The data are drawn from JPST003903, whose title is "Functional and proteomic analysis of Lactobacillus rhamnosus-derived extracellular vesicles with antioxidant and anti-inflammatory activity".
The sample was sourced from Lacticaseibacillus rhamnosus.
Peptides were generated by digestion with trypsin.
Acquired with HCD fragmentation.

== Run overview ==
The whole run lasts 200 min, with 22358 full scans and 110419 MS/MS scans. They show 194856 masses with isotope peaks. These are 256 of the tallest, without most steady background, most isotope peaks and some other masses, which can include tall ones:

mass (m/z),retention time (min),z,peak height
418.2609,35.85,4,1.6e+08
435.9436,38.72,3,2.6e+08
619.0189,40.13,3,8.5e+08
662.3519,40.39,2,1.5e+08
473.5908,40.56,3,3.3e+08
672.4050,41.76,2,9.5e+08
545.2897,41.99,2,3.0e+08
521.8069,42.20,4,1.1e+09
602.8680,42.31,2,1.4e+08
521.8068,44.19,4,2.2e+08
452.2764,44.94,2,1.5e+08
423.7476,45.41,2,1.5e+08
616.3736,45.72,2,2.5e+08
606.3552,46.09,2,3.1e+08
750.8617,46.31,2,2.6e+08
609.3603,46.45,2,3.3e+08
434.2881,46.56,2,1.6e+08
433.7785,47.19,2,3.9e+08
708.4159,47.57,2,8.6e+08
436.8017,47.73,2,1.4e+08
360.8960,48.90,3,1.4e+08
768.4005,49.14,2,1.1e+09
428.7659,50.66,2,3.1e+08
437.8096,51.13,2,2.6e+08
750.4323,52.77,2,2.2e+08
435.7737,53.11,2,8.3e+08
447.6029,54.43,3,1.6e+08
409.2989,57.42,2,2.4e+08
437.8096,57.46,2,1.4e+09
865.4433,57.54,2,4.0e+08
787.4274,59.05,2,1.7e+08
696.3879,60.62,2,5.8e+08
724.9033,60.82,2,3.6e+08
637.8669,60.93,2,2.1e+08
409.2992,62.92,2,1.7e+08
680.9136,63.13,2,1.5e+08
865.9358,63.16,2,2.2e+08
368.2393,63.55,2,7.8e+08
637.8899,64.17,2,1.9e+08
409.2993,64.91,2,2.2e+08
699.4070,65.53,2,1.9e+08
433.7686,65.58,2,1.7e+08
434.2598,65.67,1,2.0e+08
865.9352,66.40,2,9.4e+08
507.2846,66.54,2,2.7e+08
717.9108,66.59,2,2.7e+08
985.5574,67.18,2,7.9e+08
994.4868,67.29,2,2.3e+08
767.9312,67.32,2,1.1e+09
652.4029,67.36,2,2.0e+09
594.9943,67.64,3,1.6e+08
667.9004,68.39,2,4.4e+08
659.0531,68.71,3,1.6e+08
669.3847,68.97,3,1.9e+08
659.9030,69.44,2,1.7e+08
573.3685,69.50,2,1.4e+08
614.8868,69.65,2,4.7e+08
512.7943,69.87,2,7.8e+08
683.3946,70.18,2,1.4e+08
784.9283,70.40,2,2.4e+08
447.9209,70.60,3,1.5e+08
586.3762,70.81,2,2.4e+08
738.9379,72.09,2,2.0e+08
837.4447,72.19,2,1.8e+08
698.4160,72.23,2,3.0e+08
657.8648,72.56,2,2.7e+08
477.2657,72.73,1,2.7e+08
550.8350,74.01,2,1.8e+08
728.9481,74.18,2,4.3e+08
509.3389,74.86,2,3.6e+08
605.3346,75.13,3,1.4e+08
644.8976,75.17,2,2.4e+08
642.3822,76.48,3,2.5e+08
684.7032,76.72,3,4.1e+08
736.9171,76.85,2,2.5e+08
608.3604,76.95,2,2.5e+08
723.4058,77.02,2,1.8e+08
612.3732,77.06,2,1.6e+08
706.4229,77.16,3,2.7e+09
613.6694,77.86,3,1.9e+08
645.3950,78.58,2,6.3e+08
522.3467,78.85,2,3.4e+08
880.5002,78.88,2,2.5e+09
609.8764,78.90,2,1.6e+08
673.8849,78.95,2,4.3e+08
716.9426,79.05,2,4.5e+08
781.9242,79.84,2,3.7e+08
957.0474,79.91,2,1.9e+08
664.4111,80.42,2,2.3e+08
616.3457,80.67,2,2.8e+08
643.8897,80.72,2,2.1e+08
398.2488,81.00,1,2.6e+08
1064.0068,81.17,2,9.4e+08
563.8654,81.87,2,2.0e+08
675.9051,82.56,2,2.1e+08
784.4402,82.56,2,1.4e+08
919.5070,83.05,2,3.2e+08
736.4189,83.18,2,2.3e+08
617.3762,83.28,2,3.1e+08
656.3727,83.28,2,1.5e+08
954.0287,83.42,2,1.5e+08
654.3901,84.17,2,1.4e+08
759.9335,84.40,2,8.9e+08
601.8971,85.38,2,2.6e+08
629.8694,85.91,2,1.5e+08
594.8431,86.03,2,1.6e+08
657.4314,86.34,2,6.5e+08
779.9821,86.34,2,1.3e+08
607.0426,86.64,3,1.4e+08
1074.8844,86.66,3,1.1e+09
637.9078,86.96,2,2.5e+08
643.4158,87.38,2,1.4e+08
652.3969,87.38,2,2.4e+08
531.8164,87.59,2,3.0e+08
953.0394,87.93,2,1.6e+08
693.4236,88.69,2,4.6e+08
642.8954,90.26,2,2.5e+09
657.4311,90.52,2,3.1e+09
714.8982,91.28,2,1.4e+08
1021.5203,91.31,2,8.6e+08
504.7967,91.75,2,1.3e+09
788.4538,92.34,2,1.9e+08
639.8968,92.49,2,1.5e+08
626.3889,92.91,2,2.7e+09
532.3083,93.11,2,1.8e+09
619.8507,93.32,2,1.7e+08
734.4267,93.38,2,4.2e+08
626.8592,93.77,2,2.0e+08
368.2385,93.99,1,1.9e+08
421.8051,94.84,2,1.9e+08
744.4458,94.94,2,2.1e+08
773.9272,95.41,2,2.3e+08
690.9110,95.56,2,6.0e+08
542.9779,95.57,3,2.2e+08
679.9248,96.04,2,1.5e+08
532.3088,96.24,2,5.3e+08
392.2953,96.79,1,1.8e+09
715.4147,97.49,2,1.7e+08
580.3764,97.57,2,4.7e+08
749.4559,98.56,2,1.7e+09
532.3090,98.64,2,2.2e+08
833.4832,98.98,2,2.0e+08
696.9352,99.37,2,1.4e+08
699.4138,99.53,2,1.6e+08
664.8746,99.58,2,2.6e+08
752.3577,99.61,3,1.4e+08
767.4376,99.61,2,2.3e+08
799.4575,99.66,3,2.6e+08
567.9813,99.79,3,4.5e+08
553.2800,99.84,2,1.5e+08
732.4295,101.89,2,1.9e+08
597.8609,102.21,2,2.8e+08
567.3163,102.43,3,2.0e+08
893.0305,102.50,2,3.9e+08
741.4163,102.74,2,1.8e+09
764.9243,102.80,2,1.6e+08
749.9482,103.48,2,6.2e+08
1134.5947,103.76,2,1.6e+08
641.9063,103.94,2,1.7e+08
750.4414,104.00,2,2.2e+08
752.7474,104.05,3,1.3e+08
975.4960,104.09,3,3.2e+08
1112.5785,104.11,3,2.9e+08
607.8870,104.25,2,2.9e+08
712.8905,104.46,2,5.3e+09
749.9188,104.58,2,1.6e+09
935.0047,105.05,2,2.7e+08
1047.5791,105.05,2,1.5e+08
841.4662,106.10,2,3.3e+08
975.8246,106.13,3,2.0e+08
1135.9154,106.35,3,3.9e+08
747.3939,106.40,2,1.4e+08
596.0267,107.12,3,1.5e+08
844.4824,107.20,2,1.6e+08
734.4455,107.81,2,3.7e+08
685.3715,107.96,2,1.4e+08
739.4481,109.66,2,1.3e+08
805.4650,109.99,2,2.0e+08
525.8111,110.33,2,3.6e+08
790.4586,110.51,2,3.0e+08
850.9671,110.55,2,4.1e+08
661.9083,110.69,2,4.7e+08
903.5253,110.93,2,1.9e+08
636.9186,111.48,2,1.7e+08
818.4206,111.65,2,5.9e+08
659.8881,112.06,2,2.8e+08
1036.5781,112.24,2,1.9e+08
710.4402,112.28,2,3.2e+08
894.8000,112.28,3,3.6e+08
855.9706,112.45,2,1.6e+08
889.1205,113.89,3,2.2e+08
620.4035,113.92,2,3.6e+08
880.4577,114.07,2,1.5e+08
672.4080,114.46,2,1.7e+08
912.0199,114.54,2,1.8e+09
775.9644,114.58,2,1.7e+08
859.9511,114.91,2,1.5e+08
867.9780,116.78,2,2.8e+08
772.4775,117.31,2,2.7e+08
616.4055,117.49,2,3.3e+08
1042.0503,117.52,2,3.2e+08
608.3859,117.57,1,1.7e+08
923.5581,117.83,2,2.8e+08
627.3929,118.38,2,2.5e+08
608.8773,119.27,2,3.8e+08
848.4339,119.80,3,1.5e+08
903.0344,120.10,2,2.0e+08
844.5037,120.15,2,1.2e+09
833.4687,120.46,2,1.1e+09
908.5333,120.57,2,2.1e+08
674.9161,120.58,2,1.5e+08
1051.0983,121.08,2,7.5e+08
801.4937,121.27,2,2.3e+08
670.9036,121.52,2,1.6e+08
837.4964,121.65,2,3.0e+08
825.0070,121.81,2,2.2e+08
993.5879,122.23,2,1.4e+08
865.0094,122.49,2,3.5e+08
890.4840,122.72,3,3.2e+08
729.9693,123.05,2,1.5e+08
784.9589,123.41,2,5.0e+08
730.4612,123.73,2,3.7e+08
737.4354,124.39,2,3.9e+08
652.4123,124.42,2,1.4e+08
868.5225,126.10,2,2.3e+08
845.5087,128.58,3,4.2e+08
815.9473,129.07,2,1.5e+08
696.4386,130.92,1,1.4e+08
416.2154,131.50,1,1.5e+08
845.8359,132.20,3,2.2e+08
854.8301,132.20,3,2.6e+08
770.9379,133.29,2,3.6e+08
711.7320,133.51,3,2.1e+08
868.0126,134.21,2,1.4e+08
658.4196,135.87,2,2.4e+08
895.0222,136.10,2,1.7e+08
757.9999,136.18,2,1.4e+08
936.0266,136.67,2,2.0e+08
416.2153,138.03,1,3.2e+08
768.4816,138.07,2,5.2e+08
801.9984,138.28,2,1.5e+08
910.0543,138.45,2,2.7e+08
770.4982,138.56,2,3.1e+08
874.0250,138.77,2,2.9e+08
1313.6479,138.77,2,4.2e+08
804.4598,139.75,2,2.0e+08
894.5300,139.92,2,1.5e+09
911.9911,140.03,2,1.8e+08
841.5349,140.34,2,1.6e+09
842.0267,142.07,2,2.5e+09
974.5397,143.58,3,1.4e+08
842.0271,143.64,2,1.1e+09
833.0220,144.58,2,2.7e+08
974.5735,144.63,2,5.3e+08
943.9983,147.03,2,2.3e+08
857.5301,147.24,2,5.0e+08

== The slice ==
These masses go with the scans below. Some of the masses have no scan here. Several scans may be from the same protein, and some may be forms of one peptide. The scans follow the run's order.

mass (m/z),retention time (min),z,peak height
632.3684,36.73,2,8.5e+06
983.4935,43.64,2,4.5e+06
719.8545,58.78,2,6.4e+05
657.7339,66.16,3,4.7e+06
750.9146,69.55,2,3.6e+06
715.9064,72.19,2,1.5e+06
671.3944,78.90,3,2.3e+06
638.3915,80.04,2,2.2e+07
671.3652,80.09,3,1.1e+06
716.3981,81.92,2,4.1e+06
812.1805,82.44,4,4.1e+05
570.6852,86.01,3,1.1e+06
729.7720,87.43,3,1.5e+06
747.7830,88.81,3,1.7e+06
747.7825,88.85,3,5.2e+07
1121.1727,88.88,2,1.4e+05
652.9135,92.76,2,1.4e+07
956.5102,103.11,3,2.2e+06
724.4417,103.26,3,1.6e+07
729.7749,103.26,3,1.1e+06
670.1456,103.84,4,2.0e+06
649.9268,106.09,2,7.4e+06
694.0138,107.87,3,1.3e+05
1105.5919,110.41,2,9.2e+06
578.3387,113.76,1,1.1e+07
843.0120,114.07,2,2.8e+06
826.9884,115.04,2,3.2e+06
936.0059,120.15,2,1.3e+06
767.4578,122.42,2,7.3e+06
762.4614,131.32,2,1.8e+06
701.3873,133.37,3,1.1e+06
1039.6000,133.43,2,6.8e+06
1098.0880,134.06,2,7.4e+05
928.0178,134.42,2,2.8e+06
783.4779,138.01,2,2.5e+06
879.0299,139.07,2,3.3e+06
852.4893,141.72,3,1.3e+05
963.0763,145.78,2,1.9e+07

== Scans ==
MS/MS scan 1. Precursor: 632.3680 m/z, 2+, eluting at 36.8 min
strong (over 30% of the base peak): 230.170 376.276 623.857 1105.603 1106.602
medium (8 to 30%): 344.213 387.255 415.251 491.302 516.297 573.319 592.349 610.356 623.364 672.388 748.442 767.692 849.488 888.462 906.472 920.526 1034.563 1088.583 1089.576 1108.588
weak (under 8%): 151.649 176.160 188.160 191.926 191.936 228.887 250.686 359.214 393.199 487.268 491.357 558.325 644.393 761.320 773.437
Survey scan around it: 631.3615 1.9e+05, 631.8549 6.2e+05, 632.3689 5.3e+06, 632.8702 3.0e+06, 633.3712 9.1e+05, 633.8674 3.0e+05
Assignments: 376.28 y1 +K(tmt), 491.30 y2 +D, 592.35 y3 +T, 748.44 y5 +GV, 849.49 y6 +T, 920.53 y7 +A, 344.21 b1 +(tmt)-N, 415.25 b2 +A, 516.30 b3 +T, 573.32 b4 +G, 672.39 b5 +V, 773.44 b6 +T, 888.46 b7 +D, 387.26 a2, 644.39 a5, 623.36 prec-H2O++, 623.86 prec-NH3++, 230.17 cleaved tag
Matches:
* (tmt)-NATGVTDK(tmt): 99%
Protein: ABC transporter substrate-binding protein (BWR10_03160, A0A7X2M372)

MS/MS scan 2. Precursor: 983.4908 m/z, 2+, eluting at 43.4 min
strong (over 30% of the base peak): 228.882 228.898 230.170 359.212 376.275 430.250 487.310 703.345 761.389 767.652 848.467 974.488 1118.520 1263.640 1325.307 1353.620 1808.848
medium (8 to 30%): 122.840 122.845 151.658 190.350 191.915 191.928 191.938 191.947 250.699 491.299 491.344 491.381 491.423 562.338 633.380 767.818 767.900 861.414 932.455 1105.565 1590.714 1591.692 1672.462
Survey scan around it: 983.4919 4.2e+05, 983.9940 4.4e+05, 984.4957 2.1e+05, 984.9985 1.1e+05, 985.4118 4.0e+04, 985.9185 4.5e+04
Assignments: 376.28 y1 +K(tmt), 491.30 y2 +D, 562.34 y3 +A, 633.38 y4 +A, 848.47 y6 +SQ, 1105.57 y9 +AAD, 1263.64 y11 +SA, 359.21 b1 +(tmt)-E, 430.25 b2 +A, 703.35 b5 +SAD, 861.41 b7 +SA, 932.46 b8 +A, 1118.52 b10 +AD, 1590.71 b15, 974.49 prec-H2O++, 230.17 cleaved tag
Matches:
* (tmt)-EASADSAAADSQAADK(tmt): 99%
Protein: YtxH domain-containing protein (E6L36_11020, A0A508Z4Q9)

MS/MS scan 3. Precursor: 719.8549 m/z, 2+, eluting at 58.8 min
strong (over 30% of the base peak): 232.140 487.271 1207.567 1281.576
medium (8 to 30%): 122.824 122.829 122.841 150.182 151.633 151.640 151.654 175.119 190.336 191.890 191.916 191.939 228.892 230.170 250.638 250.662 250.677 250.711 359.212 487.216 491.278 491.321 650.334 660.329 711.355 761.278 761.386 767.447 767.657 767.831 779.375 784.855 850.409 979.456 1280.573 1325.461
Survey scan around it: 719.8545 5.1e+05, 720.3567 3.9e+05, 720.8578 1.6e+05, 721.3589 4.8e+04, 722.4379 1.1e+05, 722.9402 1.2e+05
Assignments: 175.12 y1 +R, 232.14 y2 +G, 660.33 y6, 359.21 b1 +(tmt)-E, 487.27 b2 +Q, 650.33 b3 +Y, 779.38 b4 +E, 850.41 b5 +A, 979.46 b6 +E, 1207.57 b8 +ID, 230.17 cleaved tag
Matches:
* (tmt)-EQYEAEIDGR: 99%
Protein: Uncharacterized protein (HWN39_03060, A0A7Y7UHX5)

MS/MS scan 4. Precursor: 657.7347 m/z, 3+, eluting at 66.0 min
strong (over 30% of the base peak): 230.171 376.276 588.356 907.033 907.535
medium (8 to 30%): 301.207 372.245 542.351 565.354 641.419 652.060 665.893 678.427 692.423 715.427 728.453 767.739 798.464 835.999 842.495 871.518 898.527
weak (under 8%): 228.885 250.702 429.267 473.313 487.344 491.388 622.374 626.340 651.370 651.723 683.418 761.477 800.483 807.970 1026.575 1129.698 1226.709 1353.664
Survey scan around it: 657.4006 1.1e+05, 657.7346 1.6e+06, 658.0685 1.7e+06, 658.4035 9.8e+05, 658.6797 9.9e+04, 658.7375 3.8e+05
Assignments: 376.28 y1 +K(tmt), 588.36 y3 +PD, 473.31 y4++ +K(tmt), 1129.70 y6 +PS, 565.35 y6++, 622.37 y7++ +N, 665.89 y8++ +S, 715.43 y9++ +V, 800.48 y11++ +GL, 836.00 y12++ +A, 301.21 b1 +(tmt)-A, 372.25 b2 +A, 429.27 b3 +G, 542.35 b4 +L, 641.42 b5 +V, 728.45 b6 +S, 842.50 b7 +N, 1026.58 b9 +PS, 692.42 b10++ +K(tmt), 798.46 b12++ +PD, 1226.71 y7-NH3, 683.42 b10-H2O++, 652.06 prec-NH3+++, 230.17 cleaved tag
Matches:
* (tmt)-AAGLVSNPSK(tmt)PDK(tmt): 99%
Protein: ABC transporter substrate-binding protein (BWR10_03160, A0A7X2M372)

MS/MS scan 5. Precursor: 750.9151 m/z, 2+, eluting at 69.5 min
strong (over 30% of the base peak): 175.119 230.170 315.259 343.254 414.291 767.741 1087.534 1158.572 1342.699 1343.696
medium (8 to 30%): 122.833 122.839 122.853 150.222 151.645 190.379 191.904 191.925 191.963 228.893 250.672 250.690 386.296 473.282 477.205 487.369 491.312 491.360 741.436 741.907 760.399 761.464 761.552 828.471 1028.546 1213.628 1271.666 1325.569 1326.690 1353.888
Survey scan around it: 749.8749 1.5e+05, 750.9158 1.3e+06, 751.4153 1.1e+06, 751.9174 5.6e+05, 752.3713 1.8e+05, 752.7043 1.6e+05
Assignments: 175.12 y1 +R, 473.28 y4 +ANL, 760.40 y7 +SAE, 1087.53 y10 +PTE, 1158.57 y11 +A, 343.25 b1 +(tmt)-I, 414.29 b2 +A, 741.44 b5 +PTE, 828.47 b6 +S, 1028.55 b8 +AE, 1213.63 b10 +AN, 315.26 a1, 386.30 a2, 741.91 prec-H2O++, 230.17 cleaved tag
Matches:
* (tmt)-IAPTESAEANLR: 99%
Protein: Alpha/beta hydrolase (E6L36_04145, A0AB74IBA9)

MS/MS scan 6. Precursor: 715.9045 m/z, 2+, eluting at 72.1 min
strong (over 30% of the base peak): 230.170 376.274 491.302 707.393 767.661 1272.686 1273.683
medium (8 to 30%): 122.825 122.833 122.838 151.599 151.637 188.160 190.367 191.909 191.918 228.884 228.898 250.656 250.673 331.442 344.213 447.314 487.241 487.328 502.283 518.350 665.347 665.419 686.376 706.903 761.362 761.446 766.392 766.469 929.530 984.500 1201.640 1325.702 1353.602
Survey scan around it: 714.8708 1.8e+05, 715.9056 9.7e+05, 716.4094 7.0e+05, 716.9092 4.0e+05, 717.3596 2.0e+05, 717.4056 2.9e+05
Assignments: 376.27 y1 +K(tmt), 447.31 y2 +A, 518.35 y3 +A, 665.42 y4 +F, 766.47 y5 +T, 929.53 y6 +Y, 344.21 b1 +(tmt)-N, 502.28 b3 +GT, 665.35 b4 +Y, 766.39 b5 +T, 984.50 b7 +FA, 706.90 prec-H2O++, 707.39 prec-NH3++, 230.17 cleaved tag
Matches:
* (tmt)-NGTYTFAAK(tmt): 99%
Protein: DUF956 domain-containing protein (BWR10_13885, A0A171J5C8)

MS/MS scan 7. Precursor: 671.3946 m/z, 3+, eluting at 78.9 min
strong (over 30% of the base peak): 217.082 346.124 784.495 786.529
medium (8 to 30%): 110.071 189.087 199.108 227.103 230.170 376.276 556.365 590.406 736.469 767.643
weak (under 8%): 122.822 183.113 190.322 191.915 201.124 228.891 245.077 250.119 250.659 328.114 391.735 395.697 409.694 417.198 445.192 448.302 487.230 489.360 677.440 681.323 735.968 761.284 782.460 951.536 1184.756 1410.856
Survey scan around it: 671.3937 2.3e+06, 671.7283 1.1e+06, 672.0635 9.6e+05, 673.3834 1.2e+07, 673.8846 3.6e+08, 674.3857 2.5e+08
Assignments: 376.28 y1 +K(tmt), 489.36 y2 +I, 590.41 y3 +T, 786.53 y5 +PV, 735.97 y9++, 784.50 y10++ +P, 217.08 b2 +TD, 346.12 b3 +E, 445.19 b4 +V, 328.11 b3-H2O, 189.09 a2, 417.20 a4, 183.11 VT-H2O internal, 199.11 PT internal, 201.12 VT internal, 227.10 PE internal, 245.08 DE internal, 556.37 PTK(tmt) internal, 782.46 PEPTK(tmt) internal, 230.17 cleaved tag, 736.47 y9++ isotope
Matches:
* TDEVPEPTK(tmt)PVTIK(tmt): 99%
Protein: YtxH domain-containing protein (E6L36_11020, A0A508Z4Q9)

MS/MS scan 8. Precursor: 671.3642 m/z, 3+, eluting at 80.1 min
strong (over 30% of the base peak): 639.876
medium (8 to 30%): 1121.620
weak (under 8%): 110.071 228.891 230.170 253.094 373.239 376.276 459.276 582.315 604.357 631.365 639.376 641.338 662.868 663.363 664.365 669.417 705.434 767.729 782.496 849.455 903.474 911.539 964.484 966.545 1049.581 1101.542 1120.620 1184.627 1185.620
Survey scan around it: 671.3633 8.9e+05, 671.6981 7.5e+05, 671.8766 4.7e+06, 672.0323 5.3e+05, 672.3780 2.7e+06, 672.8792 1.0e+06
Assignments: 663.36 y6, 849.46 y8 +SV, 964.48 y9 +D, 1101.54 y10 +H, 459.28 b2 +(tmt)-TQ, 669.42 b4 +PI, 782.50 b5 +L, 911.54 b6 +E, 582.32 b8++ +HD, 110.07 imm(H), 230.17 cleaved tag
Matches:
* (tmt)-TQPILEHDSVAFQAAR: 90%
Protein: Alpha/beta hydrolase (E6L36_04145, A0AB74IBA9)

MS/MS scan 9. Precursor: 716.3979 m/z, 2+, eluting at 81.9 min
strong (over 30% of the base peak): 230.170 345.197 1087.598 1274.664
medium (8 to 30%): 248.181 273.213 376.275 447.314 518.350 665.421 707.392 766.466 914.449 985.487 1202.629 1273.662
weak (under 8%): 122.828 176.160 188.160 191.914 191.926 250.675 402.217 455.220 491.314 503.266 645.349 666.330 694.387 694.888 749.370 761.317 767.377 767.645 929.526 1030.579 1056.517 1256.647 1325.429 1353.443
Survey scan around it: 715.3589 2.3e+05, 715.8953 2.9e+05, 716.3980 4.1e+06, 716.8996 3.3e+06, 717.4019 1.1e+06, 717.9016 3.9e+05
Relative to scan 6, the neutral mass is about 0.99 Da heavier. The peaks in common include scan 6's y1, y2, y3, y4, y5 and y6. Shifted by that mass: that scan's b1 to 345.20, b3 to 503.27, b4 to 666.33, b5 to 767.38, b7 to 985.49.
Assignments: 376.28 y1 +K(tmt), 447.31 y2 +A, 518.35 y3 +A, 665.42 y4 +F, 766.47 y5 +T, 929.53 y6 +Y, 1030.58 y7 +T, 1087.60 y8 +G, 345.20 b1 +(tmt)-N(deam), 402.22 b2 +G, 503.27 b3 +T, 666.33 b4 +Y, 767.38 b5 +T, 914.45 b6 +F, 985.49 b7 +A, 1056.52 b8 +A, 749.37 b5-H2O, 707.39 prec-H2O++, 230.17 cleaved tag
Matches:
* (tmt)-N(deam)GTYTFAAK(tmt): 99%
Protein: DUF956 domain-containing protein (BWR10_13885, A0A171J5C8)

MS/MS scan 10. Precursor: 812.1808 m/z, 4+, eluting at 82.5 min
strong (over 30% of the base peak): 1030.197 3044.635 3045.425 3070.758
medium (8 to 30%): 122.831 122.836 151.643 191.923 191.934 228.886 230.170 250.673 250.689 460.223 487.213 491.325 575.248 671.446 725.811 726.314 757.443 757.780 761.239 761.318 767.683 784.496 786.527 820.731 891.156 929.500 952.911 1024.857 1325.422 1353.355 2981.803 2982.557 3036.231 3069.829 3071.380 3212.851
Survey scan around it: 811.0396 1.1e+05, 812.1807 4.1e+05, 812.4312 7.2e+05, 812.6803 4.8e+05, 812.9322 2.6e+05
Assignments: 786.53 y5, 671.45 y8++ +PTK(tmt), 784.50 y10++ +PE, 891.16 y20+++, 929.50 y21+++ +D, 460.22 b2 +(tmt)-DD, 575.25 b3 +D, 761.32 b5 +EG, 725.81 b11++, 952.91 b15++, 820.73 b18+++ +PTK(tmt), 230.17 cleaved tag, 726.31 b11++ isotope
Matches:
* (tmt)-DDDEGSETRTDEVPEPTK(tmt)PVTIK(tmt): 90%
Protein: YtxH domain-containing protein (E6L36_11020, A0A508Z4Q9)

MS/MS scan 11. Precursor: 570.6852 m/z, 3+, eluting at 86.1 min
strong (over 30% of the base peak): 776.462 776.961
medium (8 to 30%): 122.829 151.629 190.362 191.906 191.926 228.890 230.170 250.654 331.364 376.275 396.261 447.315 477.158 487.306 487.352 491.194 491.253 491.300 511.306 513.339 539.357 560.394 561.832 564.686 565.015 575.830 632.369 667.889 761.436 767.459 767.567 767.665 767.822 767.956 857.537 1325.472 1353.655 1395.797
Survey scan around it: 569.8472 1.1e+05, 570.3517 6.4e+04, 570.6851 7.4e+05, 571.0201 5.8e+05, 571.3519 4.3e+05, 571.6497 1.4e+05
Assignments: 376.28 y1 +K(tmt), 447.32 y2 +A, 560.39 y3 +L, 396.26 b3++ +(tmt)-K(tmt)GF, 511.31 b5++ +TE, 575.83 b6++ +E, 632.37 b7++ +L, 667.89 b8++ +A, 564.69 prec-H2O+++, 230.17 cleaved tag
Matches:
* (tmt)-K(tmt)GFTEELAK(tmt): 80%
Protein: ABC transporter substrate-binding protein (BWR10_03160, A0A7X2M372), if the peptide is right

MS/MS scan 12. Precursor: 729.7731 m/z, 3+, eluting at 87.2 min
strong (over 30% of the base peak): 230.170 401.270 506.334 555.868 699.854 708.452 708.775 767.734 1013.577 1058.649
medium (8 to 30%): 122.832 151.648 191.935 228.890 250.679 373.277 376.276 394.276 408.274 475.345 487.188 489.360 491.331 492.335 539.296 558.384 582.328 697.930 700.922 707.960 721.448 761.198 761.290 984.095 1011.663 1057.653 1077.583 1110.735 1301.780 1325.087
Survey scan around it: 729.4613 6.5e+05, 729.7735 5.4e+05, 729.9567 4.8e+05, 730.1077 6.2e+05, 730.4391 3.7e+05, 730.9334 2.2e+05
Assignments: 376.28 y1 +K(tmt), 475.35 y2 +V, 1077.58 y8, 539.30 y8++, 408.27 b3++ +(tmt)-EK(tmt)V, 1011.66 b5 +PV, 506.33 b5++, 1110.74 b6 +V, 555.87 b6++, 558.38 y3-CH4SO, 230.17 cleaved tag
Matches:
* (tmt)-EK(tmt)VPVVPADATM(ox)VK(tmt): 90%
Protein: ABC transporter substrate-binding protein (BWR10_03160, A0A7X2M372)

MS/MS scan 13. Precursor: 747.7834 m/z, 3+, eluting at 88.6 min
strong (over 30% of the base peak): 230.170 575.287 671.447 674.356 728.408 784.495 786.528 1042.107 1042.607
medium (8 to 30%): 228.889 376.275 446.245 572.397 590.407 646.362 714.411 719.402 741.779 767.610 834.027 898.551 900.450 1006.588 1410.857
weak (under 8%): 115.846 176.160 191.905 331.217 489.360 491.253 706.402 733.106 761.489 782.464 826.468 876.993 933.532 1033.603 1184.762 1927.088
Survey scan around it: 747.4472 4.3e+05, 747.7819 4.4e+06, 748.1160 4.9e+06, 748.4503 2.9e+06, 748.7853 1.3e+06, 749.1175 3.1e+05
Compared with scan 7, this peptide measures about 229.17 Da heavier. The peaks in common include scan 7's y1, y2, y3, y5 and y10++. Shifted by that mass: scan 7's b2 to 446.25, b3 to 575.29, b4 to 674.36.
Assignments: 376.28 y1 +K(tmt), 489.36 y2 +I, 590.41 y3 +T, 786.53 y5 +PV, 572.40 y6++ +K(tmt), 671.45 y8++ +PT, 784.50 y10++ +PE, 834.03 y11++ +V, 898.55 y12++ +E, 331.22 b1 +(tmt)-T, 446.25 b2 +D, 575.29 b3 +E, 674.36 b4 +V, 900.45 b6 +PE, 728.41 b9++ +PTK(tmt), 826.47 b11++ +PV, 876.99 b12++ +T, 933.53 b13++ +I, 719.40 b9-H2O++, 646.36 a4, 741.78 prec-H2O+++, 782.46 PEPTK(tmt) internal, 230.17 cleaved tag
Matches:
* (tmt)-TDEVPEPTK(tmt)PVTIK(tmt): 99%
Protein: YtxH domain-containing protein (E6L36_11020, A0A508Z4Q9)

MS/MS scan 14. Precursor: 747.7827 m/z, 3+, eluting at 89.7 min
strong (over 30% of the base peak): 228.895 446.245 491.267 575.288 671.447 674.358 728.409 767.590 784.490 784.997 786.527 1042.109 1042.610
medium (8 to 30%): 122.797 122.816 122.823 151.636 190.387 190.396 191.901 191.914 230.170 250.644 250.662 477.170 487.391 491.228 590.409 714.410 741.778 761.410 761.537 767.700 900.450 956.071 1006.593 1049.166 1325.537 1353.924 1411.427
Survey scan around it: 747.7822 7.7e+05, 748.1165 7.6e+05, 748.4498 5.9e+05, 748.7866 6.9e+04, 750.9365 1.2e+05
The same precursor as scan 13. The peaks in common include that scan's b3, b4, b6, b9++, y3, y5, y8++ and y10++.
Assignments: 590.41 y3 +TIK(tmt), 786.53 y5 +PV, 671.45 y8++ +PTK(tmt), 784.49 y10++ +PE, 956.07 y13++ +DEV, 446.25 b2 +(tmt)-TD, 575.29 b3 +E, 674.36 b4 +V, 900.45 b6 +PE, 728.41 b9++ +PTK(tmt), 741.78 prec-H2O+++, 230.17 cleaved tag, 785.00 y10++ isotope
Matches:
* (tmt)-TDEVPEPTK(tmt)PVTIK(tmt): 99%
Protein: YtxH domain-containing protein (E6L36_11020, A0A508Z4Q9)

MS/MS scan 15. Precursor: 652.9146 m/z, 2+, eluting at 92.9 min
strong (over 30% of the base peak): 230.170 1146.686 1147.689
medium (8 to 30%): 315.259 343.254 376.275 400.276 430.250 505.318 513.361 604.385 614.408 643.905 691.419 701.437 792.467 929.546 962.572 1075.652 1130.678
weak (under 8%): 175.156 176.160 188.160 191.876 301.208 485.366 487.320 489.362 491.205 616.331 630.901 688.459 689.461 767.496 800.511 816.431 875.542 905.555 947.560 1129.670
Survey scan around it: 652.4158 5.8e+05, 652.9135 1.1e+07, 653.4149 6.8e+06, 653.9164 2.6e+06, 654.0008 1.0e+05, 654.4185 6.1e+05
Assignments: 376.28 y1 +K(tmt), 505.32 y2 +E, 604.39 y3 +V, 691.42 y4 +S, 792.47 y5 +T, 905.56 y6 +L, 962.57 y7 +G, 343.25 b1 +(tmt)-L, 400.28 b2 +G, 513.36 b3 +L, 614.41 b4 +T, 701.44 b5 +S, 800.51 b6 +V, 929.55 b7 +E, 315.26 a1, 485.37 a3, 643.91 prec-H2O++, 230.17 cleaved tag
Matches:
* (tmt)-LGLTSVEK(tmt): 99%
Protein: ABC transporter substrate-binding protein (BWR10_03160, A0A7X2M372)

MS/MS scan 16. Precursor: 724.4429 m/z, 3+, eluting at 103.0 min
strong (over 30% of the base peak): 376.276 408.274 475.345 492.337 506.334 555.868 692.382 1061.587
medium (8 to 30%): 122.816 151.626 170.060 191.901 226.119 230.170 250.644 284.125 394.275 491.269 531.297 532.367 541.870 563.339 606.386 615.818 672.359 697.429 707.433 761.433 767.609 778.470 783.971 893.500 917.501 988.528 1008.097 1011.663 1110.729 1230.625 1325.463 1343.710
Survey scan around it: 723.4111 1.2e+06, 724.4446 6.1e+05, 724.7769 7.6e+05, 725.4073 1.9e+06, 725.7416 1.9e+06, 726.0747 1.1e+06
Compared with scan 12, this peptide measures about 15.99 Da lighter. The peaks in common include scan 12's b3++, b5, b5++, b6, b6++, y1 and y2. Moved by the same mass, divided by the ion's charge: that scan's y8 to 1061.59, y8++ to 531.30.
Assignments: 376.28 y1 +K(tmt), 475.35 y2 +V, 606.39 y3 +M, 707.43 y4 +T, 778.47 y5 +A, 893.50 y6 +D, 1061.59 y8 +PA, 531.30 y8++, 408.27 b3++ +(tmt)-EK(tmt)V, 1011.66 b5 +PV, 506.33 b5++, 1110.73 b6 +V, 555.87 b6++, 697.43 b9++ +PAD, 284.13 PAD internal, 230.17 cleaved tag
Matches:
* (tmt)-EK(tmt)VPVVPADATMVK(tmt): 99%
Protein: ABC transporter substrate-binding protein (BWR10_03160, A0A7X2M372)

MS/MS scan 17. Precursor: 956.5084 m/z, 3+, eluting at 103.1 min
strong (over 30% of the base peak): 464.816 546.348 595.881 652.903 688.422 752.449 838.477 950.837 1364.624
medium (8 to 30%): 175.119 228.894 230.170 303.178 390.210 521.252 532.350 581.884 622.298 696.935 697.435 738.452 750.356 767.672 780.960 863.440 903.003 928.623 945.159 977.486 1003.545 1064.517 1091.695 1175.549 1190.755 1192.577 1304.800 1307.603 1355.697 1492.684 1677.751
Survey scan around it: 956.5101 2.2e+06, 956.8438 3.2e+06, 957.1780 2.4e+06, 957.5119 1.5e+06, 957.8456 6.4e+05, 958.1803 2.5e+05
Assignments: 175.12 y1 +R, 303.18 y2 +Q, 390.21 y3 +S, 521.25 y4 +M, 622.30 y5 +T, 750.36 y6 +Q, 863.44 y7 +L, 977.49 y8 +N, 1064.52 y9 +S, 1192.58 y10 +Q, 1307.60 y11 +D, 1364.62 y12 +G, 1492.68 y13 +Q, 1677.75 y15 +NA, 928.62 b4, 464.82 b4++, 1091.70 b5 +Y, 546.35 b5++, 1190.76 b6 +V, 595.88 b6++, 1304.80 b7 +N, 652.90 b7++, 688.42 b8++ +A, 752.45 b9++ +Q, 780.96 b10++ +G, 838.48 b11++ +D, 1175.55 y10-NH3, 950.84 prec-NH3+++, 230.17 cleaved tag
Matches:
* (tmt)-IK(tmt)LDYVNAQGDQSNLQTMSQR: 99%
Protein: ABC transporter substrate-binding protein (BWR10_03160, A0A7X2M372)

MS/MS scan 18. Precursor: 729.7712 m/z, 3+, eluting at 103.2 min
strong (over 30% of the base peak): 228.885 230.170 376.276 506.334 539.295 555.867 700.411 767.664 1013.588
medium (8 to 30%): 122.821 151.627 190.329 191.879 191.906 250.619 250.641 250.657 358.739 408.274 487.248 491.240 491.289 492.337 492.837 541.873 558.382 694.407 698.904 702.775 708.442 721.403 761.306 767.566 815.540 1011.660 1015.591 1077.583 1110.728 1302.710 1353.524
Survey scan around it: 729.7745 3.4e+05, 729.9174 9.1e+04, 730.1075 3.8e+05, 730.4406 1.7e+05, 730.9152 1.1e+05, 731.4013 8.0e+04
The same precursor as scan 12, but 16 min later. The peaks in common include that scan's b3++, b5, b5++, b6, b6++, y1, y8 and y8++.
Assignments: 376.28 y1 +K(tmt), 1077.58 y8, 539.30 y8++, 491.29 y12+++, 358.74 b2++ +(tmt)-EK(tmt), 815.54 b3 +V, 408.27 b3++, 1011.66 b5 +PV, 506.33 b5++, 1110.73 b6 +V, 555.87 b6++, 558.38 y3-CH4SO, 1013.59 y8-CH4SO, 708.44 prec-CH4SO+++, 230.17 cleaved tag
Matches:
* (tmt)-EK(tmt)VPVVPADATM(ox)VK(tmt): 90%
Protein: ABC transporter substrate-binding protein (BWR10_03160, A0A7X2M372)

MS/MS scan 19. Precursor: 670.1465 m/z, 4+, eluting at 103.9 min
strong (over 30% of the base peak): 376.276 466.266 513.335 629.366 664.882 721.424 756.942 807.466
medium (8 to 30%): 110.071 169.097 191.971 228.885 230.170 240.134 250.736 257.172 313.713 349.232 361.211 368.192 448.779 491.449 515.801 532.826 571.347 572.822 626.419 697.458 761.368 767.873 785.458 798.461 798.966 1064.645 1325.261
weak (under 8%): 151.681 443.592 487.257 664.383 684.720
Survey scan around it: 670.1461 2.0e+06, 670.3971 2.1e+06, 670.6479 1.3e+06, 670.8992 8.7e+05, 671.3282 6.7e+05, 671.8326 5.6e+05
Assignments: 376.28 y1 +K(tmt), 513.34 y2 +H, 257.17 y2++, 626.42 y3 +L, 313.71 y3++, 697.46 y4 +A, 349.23 y4++, 448.78 y6++ +AQ, 1064.65 y8 +PA, 532.83 y8++, 466.27 b4++, 515.80 b5++ +V, 572.82 b6++ +N, 629.37 b7++ +L, 664.88 b8++ +A, 721.42 b9++ +I, 756.94 b10++ +A, 807.47 b11++ +T, 798.46 b11-H2O++, 169.10 PA internal, 240.13 PAA internal, 368.19 PAAQ internal, 110.07 imm(H), 230.17 cleaved tag, 798.97 b11-H2O++ isotope
Matches:
* (tmt)-DK(tmt)NDVNLAIATPAAQALHK(tmt): 99%
Protein: ABC transporter substrate-binding protein (BWR10_03160, A0A7X2M372)

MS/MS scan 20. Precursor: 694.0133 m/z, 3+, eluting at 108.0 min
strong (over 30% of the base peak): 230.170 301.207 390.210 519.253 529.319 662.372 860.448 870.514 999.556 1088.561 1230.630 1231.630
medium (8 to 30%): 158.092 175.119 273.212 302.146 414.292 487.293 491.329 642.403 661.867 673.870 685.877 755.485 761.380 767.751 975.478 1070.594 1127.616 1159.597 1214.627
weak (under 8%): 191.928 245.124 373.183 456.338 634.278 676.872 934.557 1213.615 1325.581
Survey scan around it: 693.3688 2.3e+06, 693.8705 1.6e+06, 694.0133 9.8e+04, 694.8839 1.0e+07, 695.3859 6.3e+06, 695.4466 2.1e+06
Assignments: no ion series assigned
Matches: not identified

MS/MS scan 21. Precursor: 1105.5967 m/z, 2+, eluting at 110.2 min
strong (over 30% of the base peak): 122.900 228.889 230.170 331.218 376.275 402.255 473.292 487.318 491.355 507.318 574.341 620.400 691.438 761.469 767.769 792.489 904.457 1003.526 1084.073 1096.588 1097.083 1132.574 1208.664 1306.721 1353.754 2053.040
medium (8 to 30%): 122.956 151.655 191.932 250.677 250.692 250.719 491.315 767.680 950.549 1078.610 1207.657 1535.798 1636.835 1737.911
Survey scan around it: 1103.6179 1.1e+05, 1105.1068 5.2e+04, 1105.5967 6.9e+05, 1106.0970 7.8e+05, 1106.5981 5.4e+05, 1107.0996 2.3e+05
Assignments: 376.28 y1 +K(tmt), 507.32 y2 +M, 620.40 y3 +L, 691.44 y4 +A, 792.49 y5 +T, 950.55 y7 +SA, 1078.61 y8 +Q, 1207.66 y9 +E, 1306.72 y10 +V, 1535.80 y12 +ND, 1636.84 y13 +T, 331.22 b1 +(tmt)-T, 402.26 b2 +A, 473.29 b3 +A, 574.34 b4 +T, 904.46 b7 +TND, 1003.53 b8 +V, 1132.57 b9 +E, 1096.59 prec-H2O++, 1097.08 prec-NH3++, 230.17 cleaved tag, 1208.66 y9 isotope
Matches:
* (tmt)-TAATTNDVEQSATALMK(tmt): 99%
Protein: ABC transporter substrate-binding protein (BWR10_03160, A0A7X2M372)

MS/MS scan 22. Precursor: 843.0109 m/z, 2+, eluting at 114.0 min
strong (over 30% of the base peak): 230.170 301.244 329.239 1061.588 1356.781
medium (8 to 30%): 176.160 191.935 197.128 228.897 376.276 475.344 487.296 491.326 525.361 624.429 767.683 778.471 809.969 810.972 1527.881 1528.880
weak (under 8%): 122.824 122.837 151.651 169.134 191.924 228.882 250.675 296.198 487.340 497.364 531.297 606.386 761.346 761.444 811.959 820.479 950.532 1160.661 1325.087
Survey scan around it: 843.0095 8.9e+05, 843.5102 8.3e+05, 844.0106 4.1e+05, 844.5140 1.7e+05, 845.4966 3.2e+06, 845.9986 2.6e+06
Against scan 16, the neutral mass is about 486.30 Da lighter. The peaks in common include that scan's y1, y2, y3, y5, y8 and y8++. Shifted by that mass: scan 16's b5 to 525.36 (b3 here), b6 to 624.43 (b4 here).
Assignments: 376.28 y1 +K(tmt), 475.34 y2 +V, 606.39 y3 +M, 778.47 y5 +AT, 1061.59 y8 +PAD, 531.30 y8++, 1160.66 y9 +V, 1356.78 y11 +PV, 329.24 b1 +(tmt)-V, 525.36 b3 +PV, 624.43 b4 +V, 761.44 y5-NH3, 301.24 a1, 497.36 a3, 169.13 PV-CO internal, 197.13 PV internal, 296.20 PVV internal, 230.17 cleaved tag
Matches:
* (tmt)-VPVVPADATMVK(tmt): 99%
Protein: ABC transporter substrate-binding protein (BWR10_03160, A0A7X2M372)

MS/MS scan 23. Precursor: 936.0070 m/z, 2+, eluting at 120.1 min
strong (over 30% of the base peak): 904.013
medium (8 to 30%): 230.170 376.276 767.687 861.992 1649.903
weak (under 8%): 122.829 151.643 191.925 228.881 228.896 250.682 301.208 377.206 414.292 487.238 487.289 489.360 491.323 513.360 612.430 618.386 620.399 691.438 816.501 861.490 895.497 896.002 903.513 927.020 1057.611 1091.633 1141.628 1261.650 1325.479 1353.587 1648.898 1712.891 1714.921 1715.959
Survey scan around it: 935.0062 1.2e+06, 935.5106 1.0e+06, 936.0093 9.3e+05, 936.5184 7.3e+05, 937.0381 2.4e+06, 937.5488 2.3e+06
Assignments: 376.28 y1 +K(tmt), 489.36 y2 +L, 620.40 y3 +M, 691.44 y4 +A, 1091.63 y8, 377.21 b1 +(tmt)-M(ox), 903.51 y6-H2O, 904.01 prec-CH4SO++, 230.17 cleaved tag
Matches:
* (tmt)-M(ox)QQFGLTEAMLK(tmt): 90%
Protein: ABC transporter substrate-binding protein (BWR10_03160, A0A7X2M372)

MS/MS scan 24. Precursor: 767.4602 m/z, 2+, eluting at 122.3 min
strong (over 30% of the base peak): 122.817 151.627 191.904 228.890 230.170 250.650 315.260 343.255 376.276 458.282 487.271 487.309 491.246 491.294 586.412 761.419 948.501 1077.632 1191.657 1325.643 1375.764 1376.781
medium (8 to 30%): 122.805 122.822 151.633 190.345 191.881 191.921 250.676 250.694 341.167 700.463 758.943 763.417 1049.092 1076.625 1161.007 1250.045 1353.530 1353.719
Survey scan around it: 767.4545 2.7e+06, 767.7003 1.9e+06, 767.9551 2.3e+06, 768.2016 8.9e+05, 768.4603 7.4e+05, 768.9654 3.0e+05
Assignments: 376.28 y1 +K(tmt), 586.41 y3 +PL, 700.46 y4 +N, 1076.63 y8, 1191.66 y9 +D, 343.26 b1 +(tmt)-I, 458.28 b2 +D, 763.42 b5 +FSA, 948.50 b7 +AN, 315.26 a1, 758.94 prec-NH3++, 230.17 cleaved tag
Matches:
* (tmt)-IDFSAANPLK(tmt): 85%
Protein: Uncharacterized protein (E6L36_13540, A0A508Z3F0)

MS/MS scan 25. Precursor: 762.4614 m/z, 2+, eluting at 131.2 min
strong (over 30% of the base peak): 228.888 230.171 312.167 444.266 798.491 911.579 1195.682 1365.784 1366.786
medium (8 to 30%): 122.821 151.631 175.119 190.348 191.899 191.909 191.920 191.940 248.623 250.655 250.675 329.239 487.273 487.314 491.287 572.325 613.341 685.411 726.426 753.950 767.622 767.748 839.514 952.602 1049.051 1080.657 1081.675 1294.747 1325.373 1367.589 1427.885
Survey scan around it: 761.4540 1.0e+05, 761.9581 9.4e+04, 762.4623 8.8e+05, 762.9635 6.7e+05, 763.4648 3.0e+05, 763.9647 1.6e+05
Assignments: 175.12 y1 +R, 613.34 y6, 726.43 y7 +L, 839.51 y8 +I, 952.60 y9 +L, 1080.66 y10 +Q, 1195.68 y11 +D, 329.24 b1 +(tmt)-V, 444.27 b2 +D, 572.33 b3 +Q, 685.41 b4 +L, 798.49 b5 +I, 911.58 b6 +L, 1081.68 b8 +LG, 312.17 y3-NH3, 753.95 prec-NH3++, 230.17 cleaved tag
Matches:
* (tmt)-VDQLILLGNPGR: 99%
Protein: Alpha/beta hydrolase (E6L36_04145, A0AB74IBA9)

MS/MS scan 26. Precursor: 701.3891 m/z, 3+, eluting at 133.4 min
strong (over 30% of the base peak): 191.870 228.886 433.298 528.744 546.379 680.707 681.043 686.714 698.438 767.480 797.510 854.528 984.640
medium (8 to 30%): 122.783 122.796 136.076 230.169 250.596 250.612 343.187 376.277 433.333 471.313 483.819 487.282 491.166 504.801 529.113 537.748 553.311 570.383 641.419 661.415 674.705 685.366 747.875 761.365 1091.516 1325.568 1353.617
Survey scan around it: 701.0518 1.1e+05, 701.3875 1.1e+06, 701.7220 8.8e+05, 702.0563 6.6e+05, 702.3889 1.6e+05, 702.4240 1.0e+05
Assignments: 376.28 y1 +K(tmt), 433.30 y2 +G, 546.38 y3 +L, 685.37 y4 +D(al), 343.19 y4++, 1091.52 y7 +NYE, 471.31 b3 +(tmt)-LAG, 570.38 b4 +V, 641.42 b5 +A, 537.75 y7-NH3++, 136.08 imm(Y), 230.17 cleaved tag
Matches:
* (tmt)-LAGVATVGINYEDLGK(tmt) and an aluminium ion in place of three protons (+23.958 Da), position not fixed by the fragments: 90%
Protein: ABC transporter substrate-binding protein (BWR10_03160, A0A7X2M372)

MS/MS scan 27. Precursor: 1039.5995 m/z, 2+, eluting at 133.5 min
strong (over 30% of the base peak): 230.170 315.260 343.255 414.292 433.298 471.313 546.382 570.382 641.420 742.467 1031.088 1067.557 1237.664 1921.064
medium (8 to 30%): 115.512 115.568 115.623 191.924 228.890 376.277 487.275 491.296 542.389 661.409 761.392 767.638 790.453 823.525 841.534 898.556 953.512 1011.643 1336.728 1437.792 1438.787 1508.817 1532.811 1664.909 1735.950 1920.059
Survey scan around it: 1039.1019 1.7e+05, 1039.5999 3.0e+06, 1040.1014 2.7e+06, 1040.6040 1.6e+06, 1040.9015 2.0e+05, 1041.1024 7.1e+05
Relative to scan 26, the neutral mass is about 23.96 Da lighter. Recurring here: scan 26's b3, b4, b5, y1, y2 and y3. Shifted by that mass: scan 26's y4 to 661.41, y7 to 1067.56.
Assignments: 376.28 y1 +K(tmt), 433.30 y2 +G, 546.38 y3 +L, 661.41 y4 +D, 790.45 y5 +E, 953.51 y6 +Y, 1067.56 y7 +N, 1237.66 y9 +GI, 1336.73 y10 +V, 1437.79 y11 +T, 1508.82 y12 +A, 1664.91 y14 +GV, 1735.95 y15 +A, 343.26 b1 +(tmt)-L, 414.29 b2 +A, 471.31 b3 +G, 570.38 b4 +V, 641.42 b5 +A, 742.47 b6 +T, 841.53 b7 +V, 898.56 b8 +G, 1011.64 b9 +I, 1532.81 b13, 823.53 b7-H2O, 315.26 a1, 542.39 a4, 1031.09 prec-NH3++, 230.17 cleaved tag, 1438.79 y11 isotope
Matches:
* (tmt)-LAGVATVGINYEDLGK(tmt): 99%
Protein: ABC transporter substrate-binding protein (BWR10_03160, A0A7X2M372)

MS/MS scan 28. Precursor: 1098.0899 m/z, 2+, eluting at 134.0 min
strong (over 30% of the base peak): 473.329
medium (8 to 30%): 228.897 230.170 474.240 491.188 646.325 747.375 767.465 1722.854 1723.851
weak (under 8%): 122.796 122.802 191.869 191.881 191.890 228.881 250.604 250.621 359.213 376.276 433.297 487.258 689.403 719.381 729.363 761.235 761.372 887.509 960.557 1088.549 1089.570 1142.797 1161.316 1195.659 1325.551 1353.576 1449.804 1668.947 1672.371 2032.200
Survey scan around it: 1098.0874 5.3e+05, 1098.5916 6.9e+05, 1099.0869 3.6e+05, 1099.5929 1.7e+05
Assignments: 376.28 y1 +K(tmt), 473.33 y2 +P, 689.40 y4 +TD, 960.56 y7 +TAV, 359.21 b1 +(tmt)-E, 474.24 b2 +D, 646.33 b4 +AT, 747.38 b5 +T, 1088.55 b8 +PML, 1722.85 b14, 729.36 b5-H2O, 719.38 a5, 1089.57 prec-NH3++, 230.17 cleaved tag, 1723.85 b14 isotope
Matches:
* (tmt)-EDATTPMLFTAVTDPK(tmt): 99%
Protein: ABC transporter substrate-binding protein (BWR10_03160, A0A7X2M372)

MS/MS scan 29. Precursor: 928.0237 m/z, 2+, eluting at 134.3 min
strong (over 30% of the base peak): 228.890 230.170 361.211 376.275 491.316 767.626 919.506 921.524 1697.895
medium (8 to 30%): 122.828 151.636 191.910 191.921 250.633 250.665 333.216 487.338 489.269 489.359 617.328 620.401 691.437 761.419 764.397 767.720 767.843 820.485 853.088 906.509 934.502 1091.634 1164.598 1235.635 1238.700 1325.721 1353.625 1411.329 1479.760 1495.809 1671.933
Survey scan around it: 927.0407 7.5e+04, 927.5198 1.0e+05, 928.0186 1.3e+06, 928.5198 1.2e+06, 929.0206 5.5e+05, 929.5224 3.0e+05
Compared with scan 23, this peptide measures about 15.97 Da lighter. The peaks in common include scan 23's y1, y2, y3, y4 and y8.
Assignments: 376.28 y1 +K(tmt), 489.36 y2 +L, 620.40 y3 +M, 691.44 y4 +A, 820.49 y5 +E, 921.52 y6 +T, 1091.63 y8 +GL, 1238.70 y9 +F, 361.21 b1 +(tmt)-M, 489.27 b2 +Q, 617.33 b3 +Q, 764.40 b4 +F, 934.50 b6 +GL, 1164.60 b8 +TE, 1235.64 b9 +A, 1479.76 b11 +ML, 333.22 a1, 906.51 a6, 919.51 prec-NH3++, 230.17 cleaved tag
Matches:
* (tmt)-MQQFGLTEAMLK(tmt): 90%
Protein: ABC transporter substrate-binding protein (BWR10_03160, A0A7X2M372)

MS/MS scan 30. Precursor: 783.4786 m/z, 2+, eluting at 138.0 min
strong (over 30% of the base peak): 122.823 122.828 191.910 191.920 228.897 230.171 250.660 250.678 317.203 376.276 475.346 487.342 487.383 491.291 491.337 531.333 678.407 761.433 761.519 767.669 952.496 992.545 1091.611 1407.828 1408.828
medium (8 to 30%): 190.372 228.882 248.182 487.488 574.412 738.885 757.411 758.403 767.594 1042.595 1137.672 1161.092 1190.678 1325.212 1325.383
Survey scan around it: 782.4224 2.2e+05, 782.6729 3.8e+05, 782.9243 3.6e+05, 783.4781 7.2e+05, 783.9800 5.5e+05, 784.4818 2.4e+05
Assignments: 376.28 y1 +K(tmt), 475.35 y2 +V, 574.41 y3 +V, 317.20 b1 +(tmt)-S, 531.33 b3 +LT, 678.41 b4 +F, 992.55 b6 +WQ, 1091.61 b7 +V, 1190.68 b8 +V, 230.17 cleaved tag
Matches:
* (tmt)-SLTFWQVVK(tmt): 99%
Protein: DUF956 domain-containing protein (BWR10_13885, A0A171J5C8)

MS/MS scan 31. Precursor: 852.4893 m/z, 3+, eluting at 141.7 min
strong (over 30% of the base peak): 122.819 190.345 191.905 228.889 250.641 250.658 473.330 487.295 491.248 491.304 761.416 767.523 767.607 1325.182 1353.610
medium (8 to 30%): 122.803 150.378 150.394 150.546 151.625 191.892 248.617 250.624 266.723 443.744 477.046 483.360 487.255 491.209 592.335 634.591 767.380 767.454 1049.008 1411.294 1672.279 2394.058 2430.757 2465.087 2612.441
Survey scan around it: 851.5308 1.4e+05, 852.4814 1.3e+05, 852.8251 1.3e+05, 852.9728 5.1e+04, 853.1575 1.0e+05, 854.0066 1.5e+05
Assignments: no ion series assigned
Matches: unidentified

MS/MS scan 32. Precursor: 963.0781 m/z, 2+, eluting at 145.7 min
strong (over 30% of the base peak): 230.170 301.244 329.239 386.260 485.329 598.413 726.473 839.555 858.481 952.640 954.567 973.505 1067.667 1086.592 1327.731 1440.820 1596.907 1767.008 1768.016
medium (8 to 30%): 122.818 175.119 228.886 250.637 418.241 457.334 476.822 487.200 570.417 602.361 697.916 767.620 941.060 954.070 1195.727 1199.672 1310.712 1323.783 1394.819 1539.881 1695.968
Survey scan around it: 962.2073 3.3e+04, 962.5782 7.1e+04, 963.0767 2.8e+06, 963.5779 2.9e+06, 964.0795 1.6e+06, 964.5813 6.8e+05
Assignments: 175.12 y1 +R, 418.24 y4 +TAA, 602.36 y6 +AL, 858.48 y8 +QQ, 973.51 y9 +D, 1086.59 y10 +I, 1199.67 y11 +L, 1327.73 y12 +Q, 1440.82 y13 +L, 1539.88 y14 +V, 1596.91 y15 +G, 329.24 b1 +(tmt)-V, 386.26 b2 +G, 485.33 b3 +V, 598.41 b4 +L, 726.47 b5 +Q, 839.56 b6 +L, 952.64 b7 +I, 1067.67 b8 +D, 1195.73 b9 +Q, 1323.78 b10 +Q, 1394.82 b11 +A, 1310.71 y12-NH3, 301.24 a1, 457.33 a3, 570.42 a4, 954.07 prec-H2O++, 954.57 prec-NH3++, 230.17 cleaved tag
Matches:
* (tmt)-VGVLQLIDQQALTAAR: 99%
Protein: ABC transporter substrate-binding protein (BWR10_03160, A0A7X2M372)

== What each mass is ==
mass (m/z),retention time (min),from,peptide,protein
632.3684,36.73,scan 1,(tmt)-NATGVTDK(tmt),ABC transporter substrate-binding protein (A0A7X2M372)
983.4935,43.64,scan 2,(tmt)-EASADSAAADSQAADK(tmt),YtxH domain-containing protein (A0A508Z4Q9)
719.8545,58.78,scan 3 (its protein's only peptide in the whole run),(tmt)-EQYEAEIDGR,Uncharacterized protein (A0A7Y7UHX5) (rests on one peptide)
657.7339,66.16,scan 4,(tmt)-AAGLVSNPSK(tmt)PDK(tmt),ABC transporter substrate-binding protein (A0A7X2M372)
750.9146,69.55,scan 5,(tmt)-IAPTESAEANLR,Alpha/beta hydrolase (A0AB74IBA9)
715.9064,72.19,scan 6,(tmt)-NGTYTFAAK(tmt),DUF956 domain-containing protein (A0A171J5C8)
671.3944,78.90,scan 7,TDEVPEPTK(tmt)PVTIK(tmt),YtxH domain-containing protein (A0A508Z4Q9)
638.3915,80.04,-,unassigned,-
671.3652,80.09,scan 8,(tmt)-TQPILEHDSVAFQAAR,Alpha/beta hydrolase (A0AB74IBA9)
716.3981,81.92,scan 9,(tmt)-N(deam)GTYTFAAK(tmt),DUF956 domain-containing protein (A0A171J5C8)
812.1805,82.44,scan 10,(tmt)-DDDEGSETRTDEVPEPTK(tmt)PVTIK(tmt),YtxH domain-containing protein (A0A508Z4Q9)
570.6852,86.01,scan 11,(tmt)-K(tmt)GFTEELAK(tmt) (uncertain),"ABC transporter substrate-binding protein (A0A7X2M372), if the peptide is right"
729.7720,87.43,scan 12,(tmt)-EK(tmt)VPVVPADATM(ox)VK(tmt),ABC transporter substrate-binding protein (A0A7X2M372)
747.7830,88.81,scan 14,(tmt)-TDEVPEPTK(tmt)PVTIK(tmt),YtxH domain-containing protein (A0A508Z4Q9)
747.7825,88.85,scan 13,(tmt)-TDEVPEPTK(tmt)PVTIK(tmt),YtxH domain-containing protein (A0A508Z4Q9)
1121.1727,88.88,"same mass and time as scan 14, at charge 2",(tmt)-TDEVPEPTK(tmt)PVTIK(tmt),YtxH domain-containing protein (A0A508Z4Q9)
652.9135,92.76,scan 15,(tmt)-LGLTSVEK(tmt),ABC transporter substrate-binding protein (A0A7X2M372)
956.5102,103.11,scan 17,(tmt)-IK(tmt)LDYVNAQGDQSNLQTMSQR,ABC transporter substrate-binding protein (A0A7X2M372)
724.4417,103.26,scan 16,(tmt)-EK(tmt)VPVVPADATMVK(tmt),ABC transporter substrate-binding protein (A0A7X2M372)
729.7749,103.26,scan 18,(tmt)-EK(tmt)VPVVPADATM(ox)VK(tmt),ABC transporter substrate-binding protein (A0A7X2M372)
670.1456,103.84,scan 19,(tmt)-DK(tmt)NDVNLAIATPAAQALHK(tmt),ABC transporter substrate-binding protein (A0A7X2M372)
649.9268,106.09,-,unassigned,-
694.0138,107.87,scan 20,unassigned,-
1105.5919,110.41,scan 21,(tmt)-TAATTNDVEQSATALMK(tmt),ABC transporter substrate-binding protein (A0A7X2M372)
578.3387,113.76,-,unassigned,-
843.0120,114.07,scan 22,(tmt)-VPVVPADATMVK(tmt),ABC transporter substrate-binding protein (A0A7X2M372)
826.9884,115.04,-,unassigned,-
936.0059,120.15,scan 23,(tmt)-M(ox)QQFGLTEAMLK(tmt),ABC transporter substrate-binding protein (A0A7X2M372)
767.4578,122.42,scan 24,(tmt)-IDFSAANPLK(tmt),Uncharacterized protein (A0A508Z3F0)
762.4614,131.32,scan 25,(tmt)-VDQLILLGNPGR,Alpha/beta hydrolase (A0AB74IBA9)
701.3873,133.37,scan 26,(tmt)-LAGVATVGINYEDLGK(tmt) + an aluminium ion in place of three protons (+23.958 Da) (site open),ABC transporter substrate-binding protein (A0A7X2M372)
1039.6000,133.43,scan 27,(tmt)-LAGVATVGINYEDLGK(tmt),ABC transporter substrate-binding protein (A0A7X2M372)
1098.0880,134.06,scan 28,(tmt)-EDATTPMLFTAVTDPK(tmt),ABC transporter substrate-binding protein (A0A7X2M372)
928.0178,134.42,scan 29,(tmt)-MQQFGLTEAMLK(tmt),ABC transporter substrate-binding protein (A0A7X2M372)
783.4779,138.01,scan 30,(tmt)-SLTFWQVVK(tmt),DUF956 domain-containing protein (A0A171J5C8)
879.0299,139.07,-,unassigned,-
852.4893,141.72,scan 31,unassigned,-
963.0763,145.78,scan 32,(tmt)-VGVLQLIDQQALTAAR,ABC transporter substrate-binding protein (A0A7X2M372)

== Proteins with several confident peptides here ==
- Scans 1, 4, 12, 15, 16, 17, 18, 19, 21, 22, 23, 26, 27, 28, 29 and 32: 12 peptides of ABC transporter substrate-binding protein (BWR10_03160, A0A7X2M372). These scans cover residues 37-52, 69-89, 93-148, 193-217, 244-273 and 308-319 of its 322 residues. Scan 11 may belong here too.
- Scans 2, 7, 10, 13 and 14: 3 peptides of YtxH domain-containing protein (E6L36_11020, A0A508Z4Q9). These scans cover residues 128-166 of its 166 residues.
- Scans 5, 8 and 25: 3 peptides of Alpha/beta hydrolase (E6L36_04145, A0AB74IBA9). These scans cover residues 2-17, 38-49 and 150-161 of its 327 residues.
- Scans 6, 9 and 30: 2 peptides of DUF956 domain-containing protein (BWR10_13885, A0A171J5C8). These scans cover residues 77-85 and 106-114 of its 121 residues.